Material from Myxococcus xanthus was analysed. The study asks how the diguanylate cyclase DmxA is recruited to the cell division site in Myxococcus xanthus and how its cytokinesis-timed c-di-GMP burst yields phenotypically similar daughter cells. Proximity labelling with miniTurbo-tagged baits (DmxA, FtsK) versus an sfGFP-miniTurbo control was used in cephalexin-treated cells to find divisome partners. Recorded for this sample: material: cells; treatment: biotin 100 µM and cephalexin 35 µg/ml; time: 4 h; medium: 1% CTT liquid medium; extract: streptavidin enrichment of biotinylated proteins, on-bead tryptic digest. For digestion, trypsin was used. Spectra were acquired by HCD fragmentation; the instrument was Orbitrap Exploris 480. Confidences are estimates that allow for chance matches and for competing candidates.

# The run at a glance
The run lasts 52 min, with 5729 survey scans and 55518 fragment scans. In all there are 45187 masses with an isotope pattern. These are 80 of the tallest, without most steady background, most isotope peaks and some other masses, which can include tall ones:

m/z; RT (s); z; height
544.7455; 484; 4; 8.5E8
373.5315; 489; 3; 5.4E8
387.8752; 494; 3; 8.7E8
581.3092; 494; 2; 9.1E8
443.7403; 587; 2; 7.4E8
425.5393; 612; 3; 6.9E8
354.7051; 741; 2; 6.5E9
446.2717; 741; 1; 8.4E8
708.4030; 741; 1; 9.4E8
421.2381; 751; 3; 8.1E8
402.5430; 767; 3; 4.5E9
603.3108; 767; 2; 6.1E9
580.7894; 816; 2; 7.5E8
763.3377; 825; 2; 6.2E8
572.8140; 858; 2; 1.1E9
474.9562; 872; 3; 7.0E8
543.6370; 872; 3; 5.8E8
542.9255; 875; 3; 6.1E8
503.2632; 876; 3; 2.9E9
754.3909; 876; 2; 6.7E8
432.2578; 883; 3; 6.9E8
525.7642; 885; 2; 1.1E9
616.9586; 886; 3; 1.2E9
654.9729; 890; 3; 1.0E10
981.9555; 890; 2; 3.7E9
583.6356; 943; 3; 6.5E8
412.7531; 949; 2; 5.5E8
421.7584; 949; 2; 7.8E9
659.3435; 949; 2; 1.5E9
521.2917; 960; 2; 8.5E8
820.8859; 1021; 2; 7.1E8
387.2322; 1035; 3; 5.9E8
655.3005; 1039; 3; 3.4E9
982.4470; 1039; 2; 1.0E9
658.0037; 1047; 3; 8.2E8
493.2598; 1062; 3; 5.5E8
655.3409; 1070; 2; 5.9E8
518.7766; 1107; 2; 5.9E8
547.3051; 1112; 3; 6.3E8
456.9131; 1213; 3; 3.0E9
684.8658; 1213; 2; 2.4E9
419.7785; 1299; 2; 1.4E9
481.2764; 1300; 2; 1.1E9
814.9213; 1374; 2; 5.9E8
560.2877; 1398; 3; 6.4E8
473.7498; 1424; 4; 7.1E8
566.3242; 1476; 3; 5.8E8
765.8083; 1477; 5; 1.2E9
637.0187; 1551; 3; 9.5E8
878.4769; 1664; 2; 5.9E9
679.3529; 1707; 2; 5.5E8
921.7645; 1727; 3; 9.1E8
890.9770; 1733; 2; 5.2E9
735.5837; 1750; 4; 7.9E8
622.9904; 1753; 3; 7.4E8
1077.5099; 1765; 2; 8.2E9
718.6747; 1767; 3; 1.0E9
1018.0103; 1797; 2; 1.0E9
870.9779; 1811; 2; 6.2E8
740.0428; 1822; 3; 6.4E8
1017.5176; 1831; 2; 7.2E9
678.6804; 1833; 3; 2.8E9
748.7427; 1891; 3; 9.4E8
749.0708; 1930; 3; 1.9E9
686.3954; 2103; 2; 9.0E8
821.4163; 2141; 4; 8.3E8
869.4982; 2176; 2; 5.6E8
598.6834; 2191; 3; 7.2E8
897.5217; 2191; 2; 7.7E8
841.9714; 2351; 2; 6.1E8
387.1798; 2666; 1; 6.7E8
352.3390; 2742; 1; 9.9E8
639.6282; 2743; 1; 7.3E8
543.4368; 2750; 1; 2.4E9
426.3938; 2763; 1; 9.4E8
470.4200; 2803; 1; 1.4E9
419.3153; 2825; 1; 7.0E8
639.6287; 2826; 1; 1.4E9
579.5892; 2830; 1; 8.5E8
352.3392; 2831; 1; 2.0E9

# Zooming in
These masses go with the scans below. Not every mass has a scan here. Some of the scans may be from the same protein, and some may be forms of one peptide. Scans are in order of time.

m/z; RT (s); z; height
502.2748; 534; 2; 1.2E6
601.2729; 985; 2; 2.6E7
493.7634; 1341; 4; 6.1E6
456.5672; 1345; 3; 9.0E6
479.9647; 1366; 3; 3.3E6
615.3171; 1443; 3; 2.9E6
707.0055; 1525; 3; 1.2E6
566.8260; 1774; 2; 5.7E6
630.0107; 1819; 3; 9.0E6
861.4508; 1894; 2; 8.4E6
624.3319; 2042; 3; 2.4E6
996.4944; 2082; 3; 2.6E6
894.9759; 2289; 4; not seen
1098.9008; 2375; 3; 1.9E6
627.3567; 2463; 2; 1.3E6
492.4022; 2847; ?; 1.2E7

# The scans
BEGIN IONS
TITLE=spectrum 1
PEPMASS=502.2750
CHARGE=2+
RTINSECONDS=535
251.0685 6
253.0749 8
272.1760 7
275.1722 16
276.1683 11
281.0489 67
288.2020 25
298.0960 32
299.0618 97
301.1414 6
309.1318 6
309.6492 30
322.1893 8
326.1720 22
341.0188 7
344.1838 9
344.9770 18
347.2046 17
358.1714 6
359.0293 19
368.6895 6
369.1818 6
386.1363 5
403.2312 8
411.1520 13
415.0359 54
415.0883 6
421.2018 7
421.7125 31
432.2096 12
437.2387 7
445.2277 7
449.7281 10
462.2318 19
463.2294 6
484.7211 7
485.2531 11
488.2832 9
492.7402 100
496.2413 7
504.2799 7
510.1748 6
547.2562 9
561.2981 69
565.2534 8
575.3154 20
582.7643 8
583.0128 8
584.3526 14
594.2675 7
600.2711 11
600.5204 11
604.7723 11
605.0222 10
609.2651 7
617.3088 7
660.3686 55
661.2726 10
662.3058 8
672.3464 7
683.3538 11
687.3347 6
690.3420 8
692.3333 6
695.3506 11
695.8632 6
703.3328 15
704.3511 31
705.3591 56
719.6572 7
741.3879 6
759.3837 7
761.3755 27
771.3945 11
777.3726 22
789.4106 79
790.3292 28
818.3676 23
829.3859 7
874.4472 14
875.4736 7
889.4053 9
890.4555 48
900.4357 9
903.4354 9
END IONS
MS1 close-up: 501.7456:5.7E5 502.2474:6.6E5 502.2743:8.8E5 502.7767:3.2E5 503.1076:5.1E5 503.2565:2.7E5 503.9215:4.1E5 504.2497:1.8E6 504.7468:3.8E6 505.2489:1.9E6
Candidates, best first:
* LTEVGTQAGK (prob. 99%)
Source protein: Non-ribosomal peptide synthetase (MXAN_2796, Q1D8L0)
Peak labels: y3 +AGK (275.1722), y4 +Q (403.2312), y5 +T (504.2799), y6 +G (561.2981), y7 +V (660.3686), y8 +E (789.4106), y9 +T (890.4555), b3 +LTE (344.1838), y8-H2O (771.3945), b3-H2O (326.1720), int. GTQA (358.1714)

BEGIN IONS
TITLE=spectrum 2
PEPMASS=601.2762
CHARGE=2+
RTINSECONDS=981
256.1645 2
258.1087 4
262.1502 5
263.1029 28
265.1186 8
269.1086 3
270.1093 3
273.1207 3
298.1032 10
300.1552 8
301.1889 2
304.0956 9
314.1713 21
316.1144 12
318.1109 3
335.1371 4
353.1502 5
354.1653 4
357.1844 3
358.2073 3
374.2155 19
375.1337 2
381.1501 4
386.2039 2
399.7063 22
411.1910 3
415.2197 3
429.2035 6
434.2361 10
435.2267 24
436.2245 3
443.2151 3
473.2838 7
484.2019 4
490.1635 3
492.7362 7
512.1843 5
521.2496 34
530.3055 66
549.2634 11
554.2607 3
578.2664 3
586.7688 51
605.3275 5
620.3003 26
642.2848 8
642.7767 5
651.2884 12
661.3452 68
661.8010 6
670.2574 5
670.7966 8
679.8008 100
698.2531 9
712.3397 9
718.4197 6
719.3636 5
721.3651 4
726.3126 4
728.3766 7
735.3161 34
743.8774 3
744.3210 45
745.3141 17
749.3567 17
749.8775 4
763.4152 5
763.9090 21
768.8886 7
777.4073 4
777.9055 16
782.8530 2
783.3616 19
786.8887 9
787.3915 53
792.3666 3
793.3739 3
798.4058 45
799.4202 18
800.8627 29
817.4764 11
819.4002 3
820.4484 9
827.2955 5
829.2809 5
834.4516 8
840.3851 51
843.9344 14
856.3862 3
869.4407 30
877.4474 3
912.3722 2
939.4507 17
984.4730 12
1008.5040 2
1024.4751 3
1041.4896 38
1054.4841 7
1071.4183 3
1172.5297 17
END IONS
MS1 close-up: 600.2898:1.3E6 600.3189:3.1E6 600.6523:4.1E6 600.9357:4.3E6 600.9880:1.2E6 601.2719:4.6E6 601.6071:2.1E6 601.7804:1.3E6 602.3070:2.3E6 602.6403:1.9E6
Candidates, best first:
* FDVGYADASTR (prob. 90%)
Source protein: Non-ribosomal peptide synthetase (MXAN_2796, Q1D8L0)
Peak labels: y4 (434.2361), y5 +D (549.2634), y6 +A (620.3003), y7 +Y (783.3616), y8 +G (840.3851), y9 +V (939.4507), y10 +D (1054.4841), b2 +FD (263.1029)
Probable second peptide in the scan: AEIEGEMGDAHMGVQAR (3+), giving b3 (314.1713), y3 (374.2155), b4 (443.2151), y4 (473.2838), y5 (530.3055), y6 (661.3452), y7 (798.4058), y8 (869.4407), y9 (984.4730), y10 (1041.4896), y11 (1172.5297)

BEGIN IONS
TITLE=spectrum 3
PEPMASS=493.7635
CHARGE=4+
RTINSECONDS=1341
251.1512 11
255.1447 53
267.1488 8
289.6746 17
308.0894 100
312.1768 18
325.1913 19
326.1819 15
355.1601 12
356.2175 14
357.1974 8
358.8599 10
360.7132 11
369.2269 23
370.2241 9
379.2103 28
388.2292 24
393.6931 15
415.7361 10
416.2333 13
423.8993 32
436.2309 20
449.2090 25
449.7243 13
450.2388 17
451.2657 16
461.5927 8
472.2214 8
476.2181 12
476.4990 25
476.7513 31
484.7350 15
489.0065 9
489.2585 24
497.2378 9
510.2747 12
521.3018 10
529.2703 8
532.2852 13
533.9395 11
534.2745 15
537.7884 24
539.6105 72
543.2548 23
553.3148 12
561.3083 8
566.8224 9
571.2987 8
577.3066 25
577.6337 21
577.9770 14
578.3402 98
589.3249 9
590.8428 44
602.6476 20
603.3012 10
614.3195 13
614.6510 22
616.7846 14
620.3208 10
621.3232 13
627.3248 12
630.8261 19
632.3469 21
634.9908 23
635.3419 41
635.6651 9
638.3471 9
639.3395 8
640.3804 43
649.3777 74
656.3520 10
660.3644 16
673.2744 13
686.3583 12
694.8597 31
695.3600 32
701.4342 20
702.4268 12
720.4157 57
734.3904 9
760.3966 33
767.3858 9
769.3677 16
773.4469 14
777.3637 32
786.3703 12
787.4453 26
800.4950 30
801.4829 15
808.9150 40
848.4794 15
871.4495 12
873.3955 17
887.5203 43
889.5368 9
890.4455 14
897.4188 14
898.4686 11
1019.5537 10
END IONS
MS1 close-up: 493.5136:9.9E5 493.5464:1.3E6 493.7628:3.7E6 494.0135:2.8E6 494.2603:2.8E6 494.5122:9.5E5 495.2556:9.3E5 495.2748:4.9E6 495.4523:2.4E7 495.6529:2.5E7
Candidates, best first:
* IELPMKDAPEQAAGAFRK (prob. 99%)
Source protein: Non-ribosomal peptide synthetase (MXAN_2796, Q1D8L0)
Peak labels: y5 (578.3402), y5(2+) (289.6746), y6 +A (649.3777), y6(2+) (325.1913), y7 +A (720.4157), y7(2+) (360.7132), y8 +Q (848.4794), y9(2+) +E (489.2585), y10(2+) +P (537.7884), y10(3+) (358.8599), y12(2+) +DA (630.8261), y13(2+) +K (694.8597), y14(2+) +M (760.3966), y15(2+) +P (808.9150), y15(3+) (539.6105), y16(3+) +L (577.3066), y17(3+) +E (620.3208), b3 +IEL (356.2175), b8 (898.4686), y5-NH3 (561.3083), y6-NH3 (632.3469), y8-NH3(2+) (416.2333), y10-NH3(2+) (529.2703), y13-NH3(2+) (686.3583), int. PEQ (355.1601), int. PMK (357.1974), int. PMKD (472.2214), int. PEQAA (497.2378), y13(2+) iso1 (695.3600)

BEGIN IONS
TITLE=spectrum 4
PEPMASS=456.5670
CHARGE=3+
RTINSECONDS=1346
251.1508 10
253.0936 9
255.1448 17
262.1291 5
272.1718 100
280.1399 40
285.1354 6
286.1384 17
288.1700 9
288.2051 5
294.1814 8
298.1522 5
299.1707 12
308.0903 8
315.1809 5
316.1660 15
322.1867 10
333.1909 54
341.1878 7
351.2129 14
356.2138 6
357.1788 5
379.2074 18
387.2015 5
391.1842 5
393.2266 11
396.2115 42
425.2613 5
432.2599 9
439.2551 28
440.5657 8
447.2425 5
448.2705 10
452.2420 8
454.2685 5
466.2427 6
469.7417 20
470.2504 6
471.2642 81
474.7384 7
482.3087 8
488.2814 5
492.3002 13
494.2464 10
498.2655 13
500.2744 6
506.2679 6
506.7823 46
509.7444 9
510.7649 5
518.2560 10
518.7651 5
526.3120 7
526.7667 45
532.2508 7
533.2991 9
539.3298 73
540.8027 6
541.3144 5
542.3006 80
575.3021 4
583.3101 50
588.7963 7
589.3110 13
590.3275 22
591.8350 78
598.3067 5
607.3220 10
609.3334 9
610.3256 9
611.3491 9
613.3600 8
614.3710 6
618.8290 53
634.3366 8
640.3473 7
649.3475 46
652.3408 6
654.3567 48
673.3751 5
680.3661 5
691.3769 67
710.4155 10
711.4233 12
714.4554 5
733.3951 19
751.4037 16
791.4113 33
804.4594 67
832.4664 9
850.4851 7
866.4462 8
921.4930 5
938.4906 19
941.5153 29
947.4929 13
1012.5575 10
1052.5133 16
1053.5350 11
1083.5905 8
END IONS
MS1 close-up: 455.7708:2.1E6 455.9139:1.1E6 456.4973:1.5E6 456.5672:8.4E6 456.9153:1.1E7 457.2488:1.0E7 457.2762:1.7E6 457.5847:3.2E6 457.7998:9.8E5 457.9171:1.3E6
Candidates, best first:
* MAINFHDGPLPR (prob. 99%)
Source protein: Non-ribosomal peptide synthetase (MXAN_2796, Q1D8L0)
Peak labels: y2 +PR (272.1718), y4 +PL (482.3087), y5 +G (539.3298), y6 +D (654.3567), y7 +H (791.4113), y7(2+) (396.2115), y8 +F (938.4906), y8(2+) (469.7417), y9(2+) +N (526.7667), y10(2+) +I (583.3101), y11(2+) +A (618.8290), b3 +MAI (316.1660), y2-NH3 (255.1448), y7-H2O(2+) (387.2015), y9-NH3(2+) (518.2560), a3 (288.1700), int. AIN (299.1707)
Probable second peptide in the scan: ADVAAHITGTVWK (3+), giving b3 (286.1384), y2 (333.1909), b4 (357.1788), y3 (432.2599), y5 (590.3275), y6 (691.3769), y7 (804.4594), y8 (941.5153), y9 (1012.5575), y10 (1083.5905)

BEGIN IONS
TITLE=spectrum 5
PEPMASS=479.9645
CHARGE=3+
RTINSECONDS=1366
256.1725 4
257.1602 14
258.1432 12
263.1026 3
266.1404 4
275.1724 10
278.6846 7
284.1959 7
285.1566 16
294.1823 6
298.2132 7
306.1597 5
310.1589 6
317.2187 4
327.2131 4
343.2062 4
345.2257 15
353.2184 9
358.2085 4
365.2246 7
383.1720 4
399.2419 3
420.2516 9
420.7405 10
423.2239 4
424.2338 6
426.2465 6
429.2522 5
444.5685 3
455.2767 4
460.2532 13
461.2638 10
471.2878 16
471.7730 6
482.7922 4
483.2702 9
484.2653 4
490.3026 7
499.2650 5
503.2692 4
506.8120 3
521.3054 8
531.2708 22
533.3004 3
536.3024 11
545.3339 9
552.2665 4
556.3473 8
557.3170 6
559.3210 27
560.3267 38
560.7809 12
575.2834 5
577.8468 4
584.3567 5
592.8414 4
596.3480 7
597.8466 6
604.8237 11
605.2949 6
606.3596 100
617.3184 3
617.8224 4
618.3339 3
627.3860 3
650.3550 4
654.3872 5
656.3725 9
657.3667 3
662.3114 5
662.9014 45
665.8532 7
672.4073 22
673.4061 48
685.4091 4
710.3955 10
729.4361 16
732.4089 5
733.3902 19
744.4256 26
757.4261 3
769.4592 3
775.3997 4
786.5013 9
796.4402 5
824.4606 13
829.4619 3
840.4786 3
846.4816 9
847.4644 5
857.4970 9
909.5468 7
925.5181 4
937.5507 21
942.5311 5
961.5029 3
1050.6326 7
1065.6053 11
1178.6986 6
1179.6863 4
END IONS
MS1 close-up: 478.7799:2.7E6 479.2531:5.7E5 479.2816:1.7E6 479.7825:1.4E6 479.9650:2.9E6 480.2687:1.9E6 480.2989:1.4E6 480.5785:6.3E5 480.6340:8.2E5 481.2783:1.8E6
Candidates, best first:
* ILGLVTREPALQK (prob. 99%)
Source protein: Non-ribosomal peptide synthetase (MXAN_2796, Q1D8L0)
Peak labels: y2 +QK (275.1724), y5 +PAL (556.3473), y8 +TRE (942.5311), y8(2+) (471.7730), y9(2+) +V (521.3054), y10(2+) +L (577.8468), y11(2+) +G (606.3596), y12(2+) +L (662.9014), b3 +ILG (284.1959), b9(2+) (490.3026), b10 +A (1050.6326), y2-H2O (257.1602), y2-NH3 (258.1432), y7-NH3 (824.4606), y8-NH3 (925.5181), y11-NH3(2+) (597.8466), y12-NH3(2+) (654.3872)
Probable second peptide in the scan: GNIIVDLGR (2+), giving b3 (285.1566), y3 (345.2257), y4 (460.2532), y5 (559.3210), y6 (672.4073)

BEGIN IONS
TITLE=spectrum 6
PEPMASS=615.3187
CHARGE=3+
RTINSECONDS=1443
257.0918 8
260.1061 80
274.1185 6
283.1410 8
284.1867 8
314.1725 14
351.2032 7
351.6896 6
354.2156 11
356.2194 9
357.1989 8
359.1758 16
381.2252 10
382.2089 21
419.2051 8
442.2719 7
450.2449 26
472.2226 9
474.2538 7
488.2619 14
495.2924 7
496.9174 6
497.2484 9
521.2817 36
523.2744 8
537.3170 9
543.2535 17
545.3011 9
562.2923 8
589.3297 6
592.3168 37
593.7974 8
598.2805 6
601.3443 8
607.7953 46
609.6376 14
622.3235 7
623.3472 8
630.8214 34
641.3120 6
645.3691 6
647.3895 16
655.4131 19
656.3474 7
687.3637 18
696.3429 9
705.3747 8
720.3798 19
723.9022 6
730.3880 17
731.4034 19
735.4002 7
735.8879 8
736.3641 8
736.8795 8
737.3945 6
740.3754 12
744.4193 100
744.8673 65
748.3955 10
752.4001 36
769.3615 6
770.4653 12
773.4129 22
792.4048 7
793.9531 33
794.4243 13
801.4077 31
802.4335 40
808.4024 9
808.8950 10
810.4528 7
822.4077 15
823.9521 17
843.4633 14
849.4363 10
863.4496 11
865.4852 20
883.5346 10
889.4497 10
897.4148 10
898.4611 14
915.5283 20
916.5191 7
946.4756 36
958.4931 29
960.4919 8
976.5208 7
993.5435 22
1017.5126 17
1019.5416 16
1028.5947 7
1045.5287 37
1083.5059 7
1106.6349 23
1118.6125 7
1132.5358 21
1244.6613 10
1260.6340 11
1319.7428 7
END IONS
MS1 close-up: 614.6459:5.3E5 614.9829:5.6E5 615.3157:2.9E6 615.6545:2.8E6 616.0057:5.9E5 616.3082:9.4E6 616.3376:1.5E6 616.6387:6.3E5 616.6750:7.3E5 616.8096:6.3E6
Against scan 3, the neutral mass is about 128.09 Da lighter. Shared peaks include that scan's b3 and b8. Moved by the same mass, divided by the ion's charge: that scan's y5 to 450.2449 (y4 here), y6 to 521.2817 (y5 here), y7 to 592.3168 (y6 here), y8 to 720.3798 (y7 here), y13(2+) to 630.8214 (y12(2+) here).
Candidates, best first:
* IELPMKDAPEQAAGAFR (prob. 99%)
Source protein: Non-ribosomal peptide synthetase (MXAN_2796, Q1D8L0)
Peak labels: y4 (450.2449), y5 +A (521.2817), y6 +A (592.3168), y7 +Q (720.3798), y8 +E (849.4363), y9 +P (946.4756), y10 +A (1017.5126), y11 +D (1132.5358), y12 +K (1260.6340), y12(2+) (630.8214), y13(2+) +M (696.3429), y14(2+) +P (744.8673), y14(3+) (496.9174), y15(2+) +L (801.4077), b3 +IEL (356.2194), b8 (898.4611), y14-NH3(2+) (736.3641), y15-H2O(2+) (792.4048), precursor-NH3(3+) (609.6376), int. PMKD (472.2226), y14(3+) iso1 (497.2484)
Probable second peptide in the scan: WSDIELHFGK (2+), giving b2 (274.1185), y3 (351.2032), y4 (488.2619), y5 (601.3443), y6 (730.3880), y9 (1045.5287)

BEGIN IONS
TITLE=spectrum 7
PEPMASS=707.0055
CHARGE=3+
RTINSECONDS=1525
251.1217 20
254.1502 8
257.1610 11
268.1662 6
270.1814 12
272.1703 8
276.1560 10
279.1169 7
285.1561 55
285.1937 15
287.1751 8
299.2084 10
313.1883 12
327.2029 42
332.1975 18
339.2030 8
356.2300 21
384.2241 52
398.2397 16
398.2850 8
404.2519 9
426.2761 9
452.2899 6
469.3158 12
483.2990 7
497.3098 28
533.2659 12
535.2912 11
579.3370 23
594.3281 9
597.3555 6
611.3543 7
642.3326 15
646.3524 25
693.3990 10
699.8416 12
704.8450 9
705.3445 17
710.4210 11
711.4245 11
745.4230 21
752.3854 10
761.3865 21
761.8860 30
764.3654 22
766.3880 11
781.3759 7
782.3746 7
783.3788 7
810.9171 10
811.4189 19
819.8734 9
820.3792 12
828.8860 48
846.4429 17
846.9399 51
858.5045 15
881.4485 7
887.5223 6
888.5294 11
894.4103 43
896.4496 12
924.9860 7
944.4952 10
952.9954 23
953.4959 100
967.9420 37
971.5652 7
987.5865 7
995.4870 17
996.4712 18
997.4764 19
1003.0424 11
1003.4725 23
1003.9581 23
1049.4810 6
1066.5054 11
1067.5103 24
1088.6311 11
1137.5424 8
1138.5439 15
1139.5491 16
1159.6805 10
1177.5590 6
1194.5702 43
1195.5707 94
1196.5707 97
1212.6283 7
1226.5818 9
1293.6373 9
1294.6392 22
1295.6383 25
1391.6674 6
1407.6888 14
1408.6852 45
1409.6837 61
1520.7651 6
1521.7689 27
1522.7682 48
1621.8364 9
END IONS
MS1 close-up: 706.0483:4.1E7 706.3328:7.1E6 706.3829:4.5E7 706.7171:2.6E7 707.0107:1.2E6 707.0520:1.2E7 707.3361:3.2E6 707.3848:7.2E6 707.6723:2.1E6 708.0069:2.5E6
Candidates, best first:
* IAFMEEDAGC(cam)HLVLTQER (prob. 99%)
Source protein: Non-ribosomal peptide synthetase (MXAN_2796, Q1D8L0)
Peak labels: y4 (533.2659), y5 +L (646.3524), y6 +V (745.4230), y7 +L (858.5045), y10 +GC(cam)H (1212.6283), y11(2+) +A (642.3326), y12(2+) +D (699.8416), y13(2+) +E (764.3654), y14(2+) +E (828.8860), y15(2+) +M (894.4103), y16(2+) +F (967.9420), y17(2+) +A (1003.4725), b3 +IAF (332.1975), y14-H2O(2+) (819.8734), y14-NH3(2+) (820.3792)
Probable second peptide in the scan: LVGGVAVINVGAATETEMKEK (3+), giving b3 (270.1814), y2 (276.1560), b4 (327.2029), y3 (404.2519), b6 (497.3098), y4 (535.2912), y9 (1066.5054), y10 (1137.5424), y11 (1194.5702), y12 (1293.6373), y13 (1407.6888), y14 (1520.7651)

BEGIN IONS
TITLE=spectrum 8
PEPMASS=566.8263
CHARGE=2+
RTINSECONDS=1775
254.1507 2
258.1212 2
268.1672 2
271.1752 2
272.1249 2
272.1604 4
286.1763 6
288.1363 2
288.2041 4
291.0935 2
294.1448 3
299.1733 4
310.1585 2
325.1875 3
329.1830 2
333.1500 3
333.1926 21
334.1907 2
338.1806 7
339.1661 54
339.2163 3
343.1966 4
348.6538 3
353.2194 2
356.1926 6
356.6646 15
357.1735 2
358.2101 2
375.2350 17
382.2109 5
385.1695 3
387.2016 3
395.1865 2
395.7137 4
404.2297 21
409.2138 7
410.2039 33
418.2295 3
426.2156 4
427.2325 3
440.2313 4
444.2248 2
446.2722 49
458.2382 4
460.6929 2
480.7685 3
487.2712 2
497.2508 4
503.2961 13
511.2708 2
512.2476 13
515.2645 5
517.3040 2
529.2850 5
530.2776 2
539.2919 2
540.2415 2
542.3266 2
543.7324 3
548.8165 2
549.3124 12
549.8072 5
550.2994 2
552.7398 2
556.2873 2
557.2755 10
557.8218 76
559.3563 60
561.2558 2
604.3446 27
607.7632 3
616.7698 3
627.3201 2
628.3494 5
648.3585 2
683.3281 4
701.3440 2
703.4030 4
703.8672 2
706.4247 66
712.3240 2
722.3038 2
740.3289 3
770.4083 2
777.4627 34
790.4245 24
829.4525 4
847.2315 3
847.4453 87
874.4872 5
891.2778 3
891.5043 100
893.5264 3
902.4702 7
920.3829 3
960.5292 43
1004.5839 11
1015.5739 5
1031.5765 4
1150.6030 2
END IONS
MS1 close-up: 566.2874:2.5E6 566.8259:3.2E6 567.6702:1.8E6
Candidates, best first:
* QLNAFLASLR (prob. 99%)
Source protein: Non-ribosomal peptide synthetase (MXAN_2796, Q1D8L0)
Peak labels: y2 +LR (288.2041), y3 +S (375.2350), y4 +A (446.2722), y5 +L (559.3563), y6 +F (706.4247), y7 +A (777.4627), y8 +N (891.5043), y9 +L (1004.5839), b3 +QLN (356.1926), b4 +A (427.2325), y2-NH3 (271.1752), y3-NH3 (358.2101), y5-NH3 (542.3266), b3-H2O (338.1806), b3-NH3 (339.1661), b4-NH3 (410.2039), b5-H2O (556.2873), b5-NH3 (557.2755), precursor-H2O(2+) (557.8218), int. LAS-H2O (254.1507), int. LAS (272.1604), int. LNA (299.1733)

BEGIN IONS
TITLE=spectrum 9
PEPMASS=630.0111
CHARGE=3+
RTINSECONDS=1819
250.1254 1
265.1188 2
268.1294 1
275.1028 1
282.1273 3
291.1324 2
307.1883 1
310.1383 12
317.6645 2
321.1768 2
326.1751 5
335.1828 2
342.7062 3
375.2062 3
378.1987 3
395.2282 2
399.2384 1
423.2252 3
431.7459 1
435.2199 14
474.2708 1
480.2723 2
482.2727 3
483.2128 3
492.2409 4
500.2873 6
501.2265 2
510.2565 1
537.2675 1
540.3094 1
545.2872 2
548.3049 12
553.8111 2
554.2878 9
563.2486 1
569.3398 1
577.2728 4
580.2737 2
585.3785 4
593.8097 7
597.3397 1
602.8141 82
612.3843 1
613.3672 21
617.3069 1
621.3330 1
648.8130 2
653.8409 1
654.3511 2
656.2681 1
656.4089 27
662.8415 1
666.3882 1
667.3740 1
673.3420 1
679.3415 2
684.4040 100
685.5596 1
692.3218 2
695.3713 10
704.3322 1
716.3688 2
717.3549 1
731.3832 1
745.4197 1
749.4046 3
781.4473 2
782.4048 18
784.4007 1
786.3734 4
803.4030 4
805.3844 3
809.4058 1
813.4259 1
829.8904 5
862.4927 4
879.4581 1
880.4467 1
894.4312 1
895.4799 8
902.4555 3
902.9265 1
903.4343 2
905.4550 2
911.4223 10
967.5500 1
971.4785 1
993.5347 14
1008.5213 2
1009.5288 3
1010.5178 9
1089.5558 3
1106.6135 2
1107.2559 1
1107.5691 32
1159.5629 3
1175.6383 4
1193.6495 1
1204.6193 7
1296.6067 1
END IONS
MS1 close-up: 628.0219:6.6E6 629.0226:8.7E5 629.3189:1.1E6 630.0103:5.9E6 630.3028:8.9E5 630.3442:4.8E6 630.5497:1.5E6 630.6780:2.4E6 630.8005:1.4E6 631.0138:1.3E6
Candidates, best first:
* RLETLAPPDLSFLGGSSK (prob. 99%)
Source protein: Non-ribosomal peptide synthetase (MXAN_2796, Q1D8L0)
Peak labels: y3 +SSK (321.1768), y4 +G (378.1987), y5 +G (435.2199), y6 +L (548.3049), y7 +F (695.3713), y8 +S (782.4048), y9 +L (895.4799), y10 +D (1010.5178), y11 +P (1107.5691), y11(2+) (554.2878), y12 +P (1204.6193), y12(2+) (602.8141), b3 +RLE (399.2384), b4 +T (500.2873), b5 +L (613.3672), b5(2+) (307.1883), b6 +A (684.4040), b6(2+) (342.7062), b9 +PPD (993.5347), b10 +L (1106.6135), b10(2+) (553.8111), b11 +S (1193.6495), y11-H2O (1089.5558), y11-H2O(2+) (545.2872), y12-H2O(2+) (593.8097), b4-H2O (482.2727), b6-H2O (666.3882), b6-NH3 (667.3740), b11-H2O (1175.6383), a6 (656.4089), int. PPD (310.1383), int. PPDL (423.2252), int. PPDLS (510.2565)
Probable second peptide in the scan: RAHVVADLPFMSYQVSNQEAVR (4+), giving y4 (474.2708), y6 (716.3688), b7 (749.4046), y7 (803.4030), b8 (862.4927)

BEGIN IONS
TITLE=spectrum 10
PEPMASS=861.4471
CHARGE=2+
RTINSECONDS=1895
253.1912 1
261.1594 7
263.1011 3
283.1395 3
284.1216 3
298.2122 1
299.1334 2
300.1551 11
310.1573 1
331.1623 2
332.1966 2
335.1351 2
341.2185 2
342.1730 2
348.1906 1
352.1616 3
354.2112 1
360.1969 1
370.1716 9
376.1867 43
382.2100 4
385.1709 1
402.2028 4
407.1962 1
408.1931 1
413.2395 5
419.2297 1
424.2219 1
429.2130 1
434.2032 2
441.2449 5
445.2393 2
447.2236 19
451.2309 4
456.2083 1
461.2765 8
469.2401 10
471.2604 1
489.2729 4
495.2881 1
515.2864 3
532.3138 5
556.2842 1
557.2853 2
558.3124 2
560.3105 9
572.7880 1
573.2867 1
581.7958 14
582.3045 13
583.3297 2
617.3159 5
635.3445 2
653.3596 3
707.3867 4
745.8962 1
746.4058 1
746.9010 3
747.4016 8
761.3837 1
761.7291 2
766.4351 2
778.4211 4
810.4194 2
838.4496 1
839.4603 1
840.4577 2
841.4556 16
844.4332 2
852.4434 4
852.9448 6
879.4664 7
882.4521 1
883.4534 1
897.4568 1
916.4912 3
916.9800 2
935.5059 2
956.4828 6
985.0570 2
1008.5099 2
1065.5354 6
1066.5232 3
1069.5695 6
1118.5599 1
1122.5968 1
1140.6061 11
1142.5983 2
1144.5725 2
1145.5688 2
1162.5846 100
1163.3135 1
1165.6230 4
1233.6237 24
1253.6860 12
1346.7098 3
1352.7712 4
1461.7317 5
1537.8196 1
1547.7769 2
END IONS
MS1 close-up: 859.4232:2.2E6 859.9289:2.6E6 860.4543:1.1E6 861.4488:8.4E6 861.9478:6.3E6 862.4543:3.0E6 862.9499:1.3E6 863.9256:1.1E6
Candidates, best first:
* LFDIAPGETAFSLNAR (prob. 99%)
Source protein: Non-ribosomal peptide synthetase (MXAN_2796, Q1D8L0)
Peak labels: y3 +NAR (360.1969), y6 +FSL (707.3867), y7 +A (778.4211), y8 +T (879.4664), y9 +E (1008.5099), y10 +G (1065.5354), y11(2+) +P (581.7958), y12 +A (1233.6237), y12(2+) (617.3159), y13 +I (1346.7098), y14 +D (1461.7317), b2 +LF (261.1594), b3 +D (376.1867), b4 +I (489.2729), b5 +A (560.3105), b11 (1162.5846), b15 (1547.7769), y7-NH3 (761.3837), y11-NH3 (1145.5688), y11-H2O(2+) (572.7880), y11-NH3(2+) (573.2867), b4-H2O (471.2604), b11-H2O (1144.5725), a3 (348.1906), a4 (461.2765), a5 (532.3138), precursor-H2O(2+) (852.4434), precursor-NH3(2+) (852.9448), int. FD (263.1011), int. DIA (300.1551), int. PGET (385.1709), int. TAFS (407.1962), int. AFSL (419.2297), int. FDIA (447.2236), int. PGETA (456.2083)

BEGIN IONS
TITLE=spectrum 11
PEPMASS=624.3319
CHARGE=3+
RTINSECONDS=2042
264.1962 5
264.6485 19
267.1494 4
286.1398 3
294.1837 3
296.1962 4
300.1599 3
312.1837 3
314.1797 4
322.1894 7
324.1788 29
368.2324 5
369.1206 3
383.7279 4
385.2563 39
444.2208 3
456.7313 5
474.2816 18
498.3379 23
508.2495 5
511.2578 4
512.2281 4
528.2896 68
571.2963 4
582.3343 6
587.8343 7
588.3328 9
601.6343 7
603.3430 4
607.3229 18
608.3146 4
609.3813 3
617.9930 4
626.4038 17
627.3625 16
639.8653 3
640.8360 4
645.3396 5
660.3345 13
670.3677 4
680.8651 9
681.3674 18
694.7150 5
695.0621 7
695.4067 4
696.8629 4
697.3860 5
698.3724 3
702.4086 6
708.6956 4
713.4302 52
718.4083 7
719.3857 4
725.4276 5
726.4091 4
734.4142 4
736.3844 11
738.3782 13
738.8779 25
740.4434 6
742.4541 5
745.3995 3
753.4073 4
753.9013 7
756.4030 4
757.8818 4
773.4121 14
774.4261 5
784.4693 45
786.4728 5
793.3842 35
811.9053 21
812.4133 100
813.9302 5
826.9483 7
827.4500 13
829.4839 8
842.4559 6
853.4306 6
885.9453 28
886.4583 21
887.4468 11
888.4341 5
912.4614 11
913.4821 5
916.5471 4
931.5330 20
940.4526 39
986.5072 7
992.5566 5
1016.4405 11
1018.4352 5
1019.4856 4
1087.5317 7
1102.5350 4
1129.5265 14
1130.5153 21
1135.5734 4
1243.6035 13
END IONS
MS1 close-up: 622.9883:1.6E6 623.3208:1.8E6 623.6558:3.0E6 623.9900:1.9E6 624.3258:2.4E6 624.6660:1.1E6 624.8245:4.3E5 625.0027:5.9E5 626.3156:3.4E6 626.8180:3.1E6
Candidates, best first:
* AHIEGVEGFFASQLPLR (prob. 99%)
Source protein: Non-ribosomal peptide synthetase (MXAN_2796, Q1D8L0)
Peak labels: y3 +PLR (385.2563), y4 +L (498.3379), y5 +Q (626.4038), y6 +S (713.4302), y7 +A (784.4693), y8 +F (931.5330), b3 +AHI (322.1894), b5 +EG (508.2495), b6 +V (607.3229), b8 +EG (793.3842), b9 +F (940.4526), b10 +F (1087.5317), y3-NH3 (368.2324), y5-NH3 (609.3813), y6-H2O (695.4067), y7-H2O(2+) (383.7279), a9 (912.4614), int. EGV (286.1398)

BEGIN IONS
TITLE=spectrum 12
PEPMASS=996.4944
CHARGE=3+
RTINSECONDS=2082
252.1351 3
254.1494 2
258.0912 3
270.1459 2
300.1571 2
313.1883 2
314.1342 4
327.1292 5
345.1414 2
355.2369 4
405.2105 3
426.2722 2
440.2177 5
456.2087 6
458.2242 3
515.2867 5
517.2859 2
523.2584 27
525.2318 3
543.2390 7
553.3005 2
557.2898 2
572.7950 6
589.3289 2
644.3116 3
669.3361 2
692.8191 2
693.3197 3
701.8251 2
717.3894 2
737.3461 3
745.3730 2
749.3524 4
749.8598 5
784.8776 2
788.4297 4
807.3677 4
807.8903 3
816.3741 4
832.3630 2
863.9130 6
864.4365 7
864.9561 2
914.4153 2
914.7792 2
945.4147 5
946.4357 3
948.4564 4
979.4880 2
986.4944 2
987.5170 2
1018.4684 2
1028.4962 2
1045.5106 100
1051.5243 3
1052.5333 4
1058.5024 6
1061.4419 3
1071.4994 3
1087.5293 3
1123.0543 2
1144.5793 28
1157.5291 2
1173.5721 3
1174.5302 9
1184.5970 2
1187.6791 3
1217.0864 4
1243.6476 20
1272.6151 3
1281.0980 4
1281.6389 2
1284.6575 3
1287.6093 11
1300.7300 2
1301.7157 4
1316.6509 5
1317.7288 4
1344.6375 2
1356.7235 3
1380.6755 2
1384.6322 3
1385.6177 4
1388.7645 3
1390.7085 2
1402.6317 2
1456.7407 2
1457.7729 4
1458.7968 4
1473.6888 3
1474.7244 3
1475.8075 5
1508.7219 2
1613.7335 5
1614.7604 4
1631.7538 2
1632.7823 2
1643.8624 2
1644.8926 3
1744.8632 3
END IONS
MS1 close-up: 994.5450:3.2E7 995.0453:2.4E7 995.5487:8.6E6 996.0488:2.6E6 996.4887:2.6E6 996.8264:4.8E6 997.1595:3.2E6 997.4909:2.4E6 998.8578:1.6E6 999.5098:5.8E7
Candidates, best first:
* SAAPESPNC(cam)FIIGEGTLVVPC(cam)AQALTER (prob. 99%)
Source protein: Non-ribosomal peptide synthetase (MXAN_2796, Q1D8L0)
Peak labels: y3 +TER (405.2105), y5 +AL (589.3289), y6 +Q (717.3894), y7 +A (788.4297), y8 +C(cam) (948.4564), y9 +P (1045.5106), y9(2+) (523.2584), y10 +V (1144.5793), y10(2+) (572.7950), y11 +V (1243.6476), y12 +L (1356.7235), y13 +T (1457.7729), y15 +EG (1643.8624), b5 (456.2087), b6 +S (543.2390), b10 (1061.4419), b11 +I (1174.5302), b12 +I (1287.6093), b13 +G (1344.6375), b14 +E (1473.6888), b16 +GT (1631.7538), y9-NH3 (1028.4962), b6-H2O (525.2318), b16-H2O (1613.7335), int. PC(cam) (258.0912), int. IGE (300.1571), int. QAL (313.1883), int. PES (314.1342), int. GEGT (345.1414), int. PNC(cam)FII (745.3730)

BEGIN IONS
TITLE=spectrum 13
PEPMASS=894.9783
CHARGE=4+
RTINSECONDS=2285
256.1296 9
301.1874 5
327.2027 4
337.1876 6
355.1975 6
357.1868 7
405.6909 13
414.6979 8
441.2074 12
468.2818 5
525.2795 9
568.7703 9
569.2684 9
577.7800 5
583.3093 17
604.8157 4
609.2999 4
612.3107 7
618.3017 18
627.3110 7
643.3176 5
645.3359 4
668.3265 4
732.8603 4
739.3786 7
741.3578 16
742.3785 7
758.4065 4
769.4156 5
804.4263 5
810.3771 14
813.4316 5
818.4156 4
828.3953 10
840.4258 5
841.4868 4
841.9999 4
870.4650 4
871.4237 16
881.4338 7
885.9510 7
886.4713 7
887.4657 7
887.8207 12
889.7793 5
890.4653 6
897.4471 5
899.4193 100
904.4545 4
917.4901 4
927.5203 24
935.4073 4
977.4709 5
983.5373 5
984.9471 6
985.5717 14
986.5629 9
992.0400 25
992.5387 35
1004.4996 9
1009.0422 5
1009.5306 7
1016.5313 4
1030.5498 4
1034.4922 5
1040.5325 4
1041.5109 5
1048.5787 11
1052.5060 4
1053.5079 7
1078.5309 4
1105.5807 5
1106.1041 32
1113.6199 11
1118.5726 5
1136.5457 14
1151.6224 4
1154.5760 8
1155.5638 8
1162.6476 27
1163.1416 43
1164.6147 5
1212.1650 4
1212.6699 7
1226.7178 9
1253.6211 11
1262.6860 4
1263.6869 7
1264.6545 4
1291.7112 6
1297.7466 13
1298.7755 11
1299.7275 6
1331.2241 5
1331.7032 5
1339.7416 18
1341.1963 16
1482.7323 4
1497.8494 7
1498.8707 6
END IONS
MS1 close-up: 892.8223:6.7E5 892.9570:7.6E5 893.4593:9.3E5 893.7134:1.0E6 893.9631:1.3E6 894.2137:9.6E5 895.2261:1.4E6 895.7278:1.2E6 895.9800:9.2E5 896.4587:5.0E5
Candidates, best first:
* RAEPASESAPGTVLDIEGDALTVALQGGDLTLKGPK (prob. 99%)
Source protein: Non-ribosomal peptide synthetase (MXAN_2796, Q1D8L0)
Peak labels: y3 +GPK (301.1874), y10 (985.5717), y11 +Q (1113.6199), y12 +L (1226.7178), y13 +A (1297.7466), y15 +TV (1497.8494), y17(2+) +AL (841.4868), y19(2+) +GD (927.5203), y20(2+) +E (992.0400), y21(2+) +I (1048.5787), y22(2+) +D (1106.1041), y23(2+) +L (1162.6476), y24(2+) +V (1212.1650), y25(2+) +T (1262.6860), y27(2+) +PG (1339.7416), b3 +RAE (357.1868), b5 +PA (525.2795), b6 +S (612.3107), b7 +E (741.3578), b8 +S (828.3953), b8(2+) (414.6979), b9 +A (899.4193), b11 +PG (1053.5079), b12(2+) +T (577.7800), b13 +V (1253.6211), b13(2+) (627.3110), b21(2+) (1040.5325), y20-NH3(2+) (983.5373), y27-NH3(2+) (1331.2241), b8-H2O (810.3771), b8-H2O(2+) (405.6909), b9-H2O(2+) (441.2074), b12-H2O (1136.5457), b12-H2O(2+) (568.7703), b12-NH3(2+) (569.2684), b13-H2O(2+) (618.3017), b15-NH3(2+) (732.8603), a9 (871.4237), precursor-H2O(4+) (890.4653), int. PAS (256.1296), int. PGTV (355.1975), int. PGTVL (468.2818), int. PGTVLD (583.3093), y20(2+) iso1 (992.5387), y23(2+) iso1 (1163.1416), y24(2+) iso1 (1212.6699)

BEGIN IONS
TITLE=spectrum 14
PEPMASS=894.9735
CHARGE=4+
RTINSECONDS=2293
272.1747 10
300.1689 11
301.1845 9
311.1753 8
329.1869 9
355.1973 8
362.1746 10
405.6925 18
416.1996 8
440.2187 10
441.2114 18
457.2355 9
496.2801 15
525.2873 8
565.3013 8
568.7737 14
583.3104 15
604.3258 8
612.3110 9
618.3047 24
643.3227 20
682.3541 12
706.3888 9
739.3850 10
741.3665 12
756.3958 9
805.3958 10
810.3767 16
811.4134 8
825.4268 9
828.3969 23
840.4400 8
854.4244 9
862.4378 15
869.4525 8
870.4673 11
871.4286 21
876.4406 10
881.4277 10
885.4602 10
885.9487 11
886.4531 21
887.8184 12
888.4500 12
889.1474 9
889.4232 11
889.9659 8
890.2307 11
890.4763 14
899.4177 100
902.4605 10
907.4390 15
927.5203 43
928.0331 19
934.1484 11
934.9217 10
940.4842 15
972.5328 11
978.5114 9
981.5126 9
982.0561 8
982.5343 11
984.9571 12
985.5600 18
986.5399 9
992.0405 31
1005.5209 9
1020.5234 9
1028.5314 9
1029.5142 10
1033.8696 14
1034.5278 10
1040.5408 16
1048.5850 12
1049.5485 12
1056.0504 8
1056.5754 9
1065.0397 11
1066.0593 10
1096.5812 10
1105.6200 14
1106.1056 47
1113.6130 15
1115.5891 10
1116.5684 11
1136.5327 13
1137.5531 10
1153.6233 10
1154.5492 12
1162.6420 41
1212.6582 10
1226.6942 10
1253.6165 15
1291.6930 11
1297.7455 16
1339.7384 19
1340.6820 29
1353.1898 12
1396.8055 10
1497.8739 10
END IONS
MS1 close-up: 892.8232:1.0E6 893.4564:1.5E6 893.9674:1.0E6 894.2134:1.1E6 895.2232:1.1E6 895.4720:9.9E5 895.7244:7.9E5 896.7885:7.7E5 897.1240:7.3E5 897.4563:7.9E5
The same precursor as scan 13 and at about the same time. Recurring here: that scan's y13, y15, y19(2+), y20(2+), y21(2+), y22(2+), y23(2+) and y27(2+).
Candidates, best first:
* RAEPASESAPGTVLDIEGDALTVALQGGDLTLKGPK (prob. 99%)
Source protein: Non-ribosomal peptide synthetase (MXAN_2796, Q1D8L0)
Peak labels: y3 +GPK (301.1845), y10 (985.5600), y11 +Q (1113.6130), y12 +L (1226.6942), y13 +A (1297.7455), y14 +V (1396.8055), y15 +T (1497.8739), y19(2+) (927.5203), y20(2+) +E (992.0405), y21(2+) +I (1048.5850), y22(2+) +D (1106.1056), y23(2+) +L (1162.6420), y27(2+) (1339.7384), b5 (525.2873), b6 +S (612.3110), b7 +E (741.3665), b8 +S (828.3969), b9 +A (899.4177), b12 +PGT (1154.5492), b13 +V (1253.6165), b17(2+) (862.4378), y11-NH3 (1096.5812), y23-H2O(2+) (1153.6233), b7-H2O(2+) (362.1746), b8-H2O (810.3767), b8-H2O(2+) (405.6925), b9-H2O (881.4277), b9-H2O(2+) (441.2114), b12-H2O (1136.5327), b12-H2O(2+) (568.7737), b13-H2O(2+) (618.3047), a3 (329.1869), a9 (871.4286), precursor-H2O(4+) (890.4763), int. PGTV (355.1973), int. PGTVLD (583.3104)

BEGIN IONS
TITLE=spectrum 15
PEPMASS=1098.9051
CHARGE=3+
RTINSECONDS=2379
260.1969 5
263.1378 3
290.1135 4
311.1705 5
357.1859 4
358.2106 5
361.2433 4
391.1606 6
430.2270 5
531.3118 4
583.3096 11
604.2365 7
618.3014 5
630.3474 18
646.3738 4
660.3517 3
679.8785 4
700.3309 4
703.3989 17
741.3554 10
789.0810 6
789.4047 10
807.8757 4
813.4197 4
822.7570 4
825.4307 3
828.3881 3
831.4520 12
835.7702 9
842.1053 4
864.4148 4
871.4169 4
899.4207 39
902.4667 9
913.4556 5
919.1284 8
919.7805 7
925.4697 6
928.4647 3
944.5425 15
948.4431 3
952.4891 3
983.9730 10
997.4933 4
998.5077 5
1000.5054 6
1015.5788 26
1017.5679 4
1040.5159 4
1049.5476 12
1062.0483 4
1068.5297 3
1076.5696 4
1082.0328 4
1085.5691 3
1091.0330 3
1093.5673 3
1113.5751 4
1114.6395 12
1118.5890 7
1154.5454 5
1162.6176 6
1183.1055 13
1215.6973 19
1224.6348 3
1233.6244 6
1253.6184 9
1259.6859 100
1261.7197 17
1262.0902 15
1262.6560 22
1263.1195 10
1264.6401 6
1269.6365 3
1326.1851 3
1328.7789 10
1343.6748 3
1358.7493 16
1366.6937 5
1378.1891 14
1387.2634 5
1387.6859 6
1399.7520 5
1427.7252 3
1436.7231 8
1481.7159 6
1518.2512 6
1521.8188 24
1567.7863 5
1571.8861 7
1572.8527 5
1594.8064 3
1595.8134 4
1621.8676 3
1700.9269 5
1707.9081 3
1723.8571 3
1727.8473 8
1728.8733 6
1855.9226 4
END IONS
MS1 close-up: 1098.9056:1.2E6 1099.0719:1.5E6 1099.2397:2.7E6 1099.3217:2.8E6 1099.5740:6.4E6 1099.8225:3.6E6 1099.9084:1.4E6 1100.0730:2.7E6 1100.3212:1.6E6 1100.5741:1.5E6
Relative to scan 14, the neutral mass is about 282.17 Da lighter. Recurring here: that scan's b7, b8, b9, b12 and b13. Moved by the same mass: scan 14's y10 to 703.3989 (y7 here), y11 to 831.4520 (y8 here), y12 to 944.5425 (y9 here), y13 to 1015.5788 (y10 here), y14 to 1114.6395 (y11 here).
Candidates, best first:
* RAEPASESAPGTVLDIEGDALTVALQGGDLTLK (prob. 99%)
Source protein: Non-ribosomal peptide synthetase (MXAN_2796, Q1D8L0)
Peak labels: y2 +LK (260.1969), y3 +T (361.2433), y6 +GDL (646.3738), y7 +G (703.3989), y8 +Q (831.4520), y9 +L (944.5425), y10 +A (1015.5788), y11 +V (1114.6395), y12 +T (1215.6973), y13 +L (1328.7789), y16 +GDA (1571.8861), y17 +E (1700.9269), b3 +RAE (357.1859), b5(2+) +PA (263.1378), b7 +SE (741.3554), b8 +S (828.3881), b9 +A (899.4207), b12 +PGT (1154.5454), b13 +V (1253.6184), b14 +L (1366.6937), b15 +D (1481.7159), b16 +I (1594.8064), b17 +E (1723.8571), b19(2+) +GD (948.4431), b20(2+) +A (983.9730), b21(2+) +L (1040.5159), b22(2+) +T (1091.0330), b31(2+) (1518.2512), b13-H2O(2+) (618.3014), b16-NH3(2+) (789.4047), b22-H2O(2+) (1082.0328), int. PGTVLD (583.3096), b16 iso1 (1595.8134)

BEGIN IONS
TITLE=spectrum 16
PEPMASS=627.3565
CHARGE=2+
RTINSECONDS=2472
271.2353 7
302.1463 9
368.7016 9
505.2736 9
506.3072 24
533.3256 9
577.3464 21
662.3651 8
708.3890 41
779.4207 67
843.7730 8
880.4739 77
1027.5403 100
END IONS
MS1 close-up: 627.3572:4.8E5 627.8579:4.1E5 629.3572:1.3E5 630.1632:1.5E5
Candidates, best first:
* LLFTAMAFLAR (prob. 99%)
Source protein: Non-ribosomal peptide synthetase (MXAN_2796, Q1D8L0)
Peak labels: y4 (506.3072), y5 +A (577.3464), y6 +M (708.3890), y7 +A (779.4207), y8 +T (880.4739), y9 +F (1027.5403), y9-H2O(2+) (505.2736)

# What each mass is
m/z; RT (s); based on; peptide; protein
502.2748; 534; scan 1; LTEVGTQAGK; Non-ribosomal peptide synthetase (Q1D8L0)
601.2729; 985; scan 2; FDVGYADASTR; Non-ribosomal peptide synthetase (Q1D8L0)
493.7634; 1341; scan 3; IELPMKDAPEQAAGAFRK; Non-ribosomal peptide synthetase (Q1D8L0)
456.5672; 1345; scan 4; MAINFHDGPLPR; Non-ribosomal peptide synthetase (Q1D8L0)
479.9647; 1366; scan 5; ILGLVTREPALQK; Non-ribosomal peptide synthetase (Q1D8L0)
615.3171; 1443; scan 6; IELPMKDAPEQAAGAFR; Non-ribosomal peptide synthetase (Q1D8L0)
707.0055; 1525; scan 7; IAFMEEDAGC(cam)HLVLTQER; Non-ribosomal peptide synthetase (Q1D8L0)
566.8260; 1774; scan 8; QLNAFLASLR; Non-ribosomal peptide synthetase (Q1D8L0)
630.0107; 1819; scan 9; RLETLAPPDLSFLGGSSK; Non-ribosomal peptide synthetase (Q1D8L0)
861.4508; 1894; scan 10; LFDIAPGETAFSLNAR; Non-ribosomal peptide synthetase (Q1D8L0)
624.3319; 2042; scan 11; AHIEGVEGFFASQLPLR; Non-ribosomal peptide synthetase (Q1D8L0)
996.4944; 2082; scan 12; SAAPESPNC(cam)FIIGEGTLVVPC(cam)AQALTER; Non-ribosomal peptide synthetase (Q1D8L0)
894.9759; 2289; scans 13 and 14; RAEPASESAPGTVLDIEGDALTVALQGGDLTLKGPK; Non-ribosomal peptide synthetase (Q1D8L0)
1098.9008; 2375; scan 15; RAEPASESAPGTVLDIEGDALTVALQGGDLTLK; Non-ribosomal peptide synthetase (Q1D8L0)
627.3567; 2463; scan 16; LLFTAMAFLAR; Non-ribosomal peptide synthetase (Q1D8L0)
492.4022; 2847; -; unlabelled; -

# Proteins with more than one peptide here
- Scans 1, 2, 3, 4, 5, 6, 7, 8, 9, 10, 11, 12, 13, 14, 15 and 16: 15 peptides of Non-ribosomal peptide synthetase (MXAN_2796, Q1D8L0). These scans cover residues 2-29, 33-45, 93-104, 143-158, 248-283, 318-327, 335-352, 380-390, 397-442, 525-534 and 658-675 of its 1555 residues.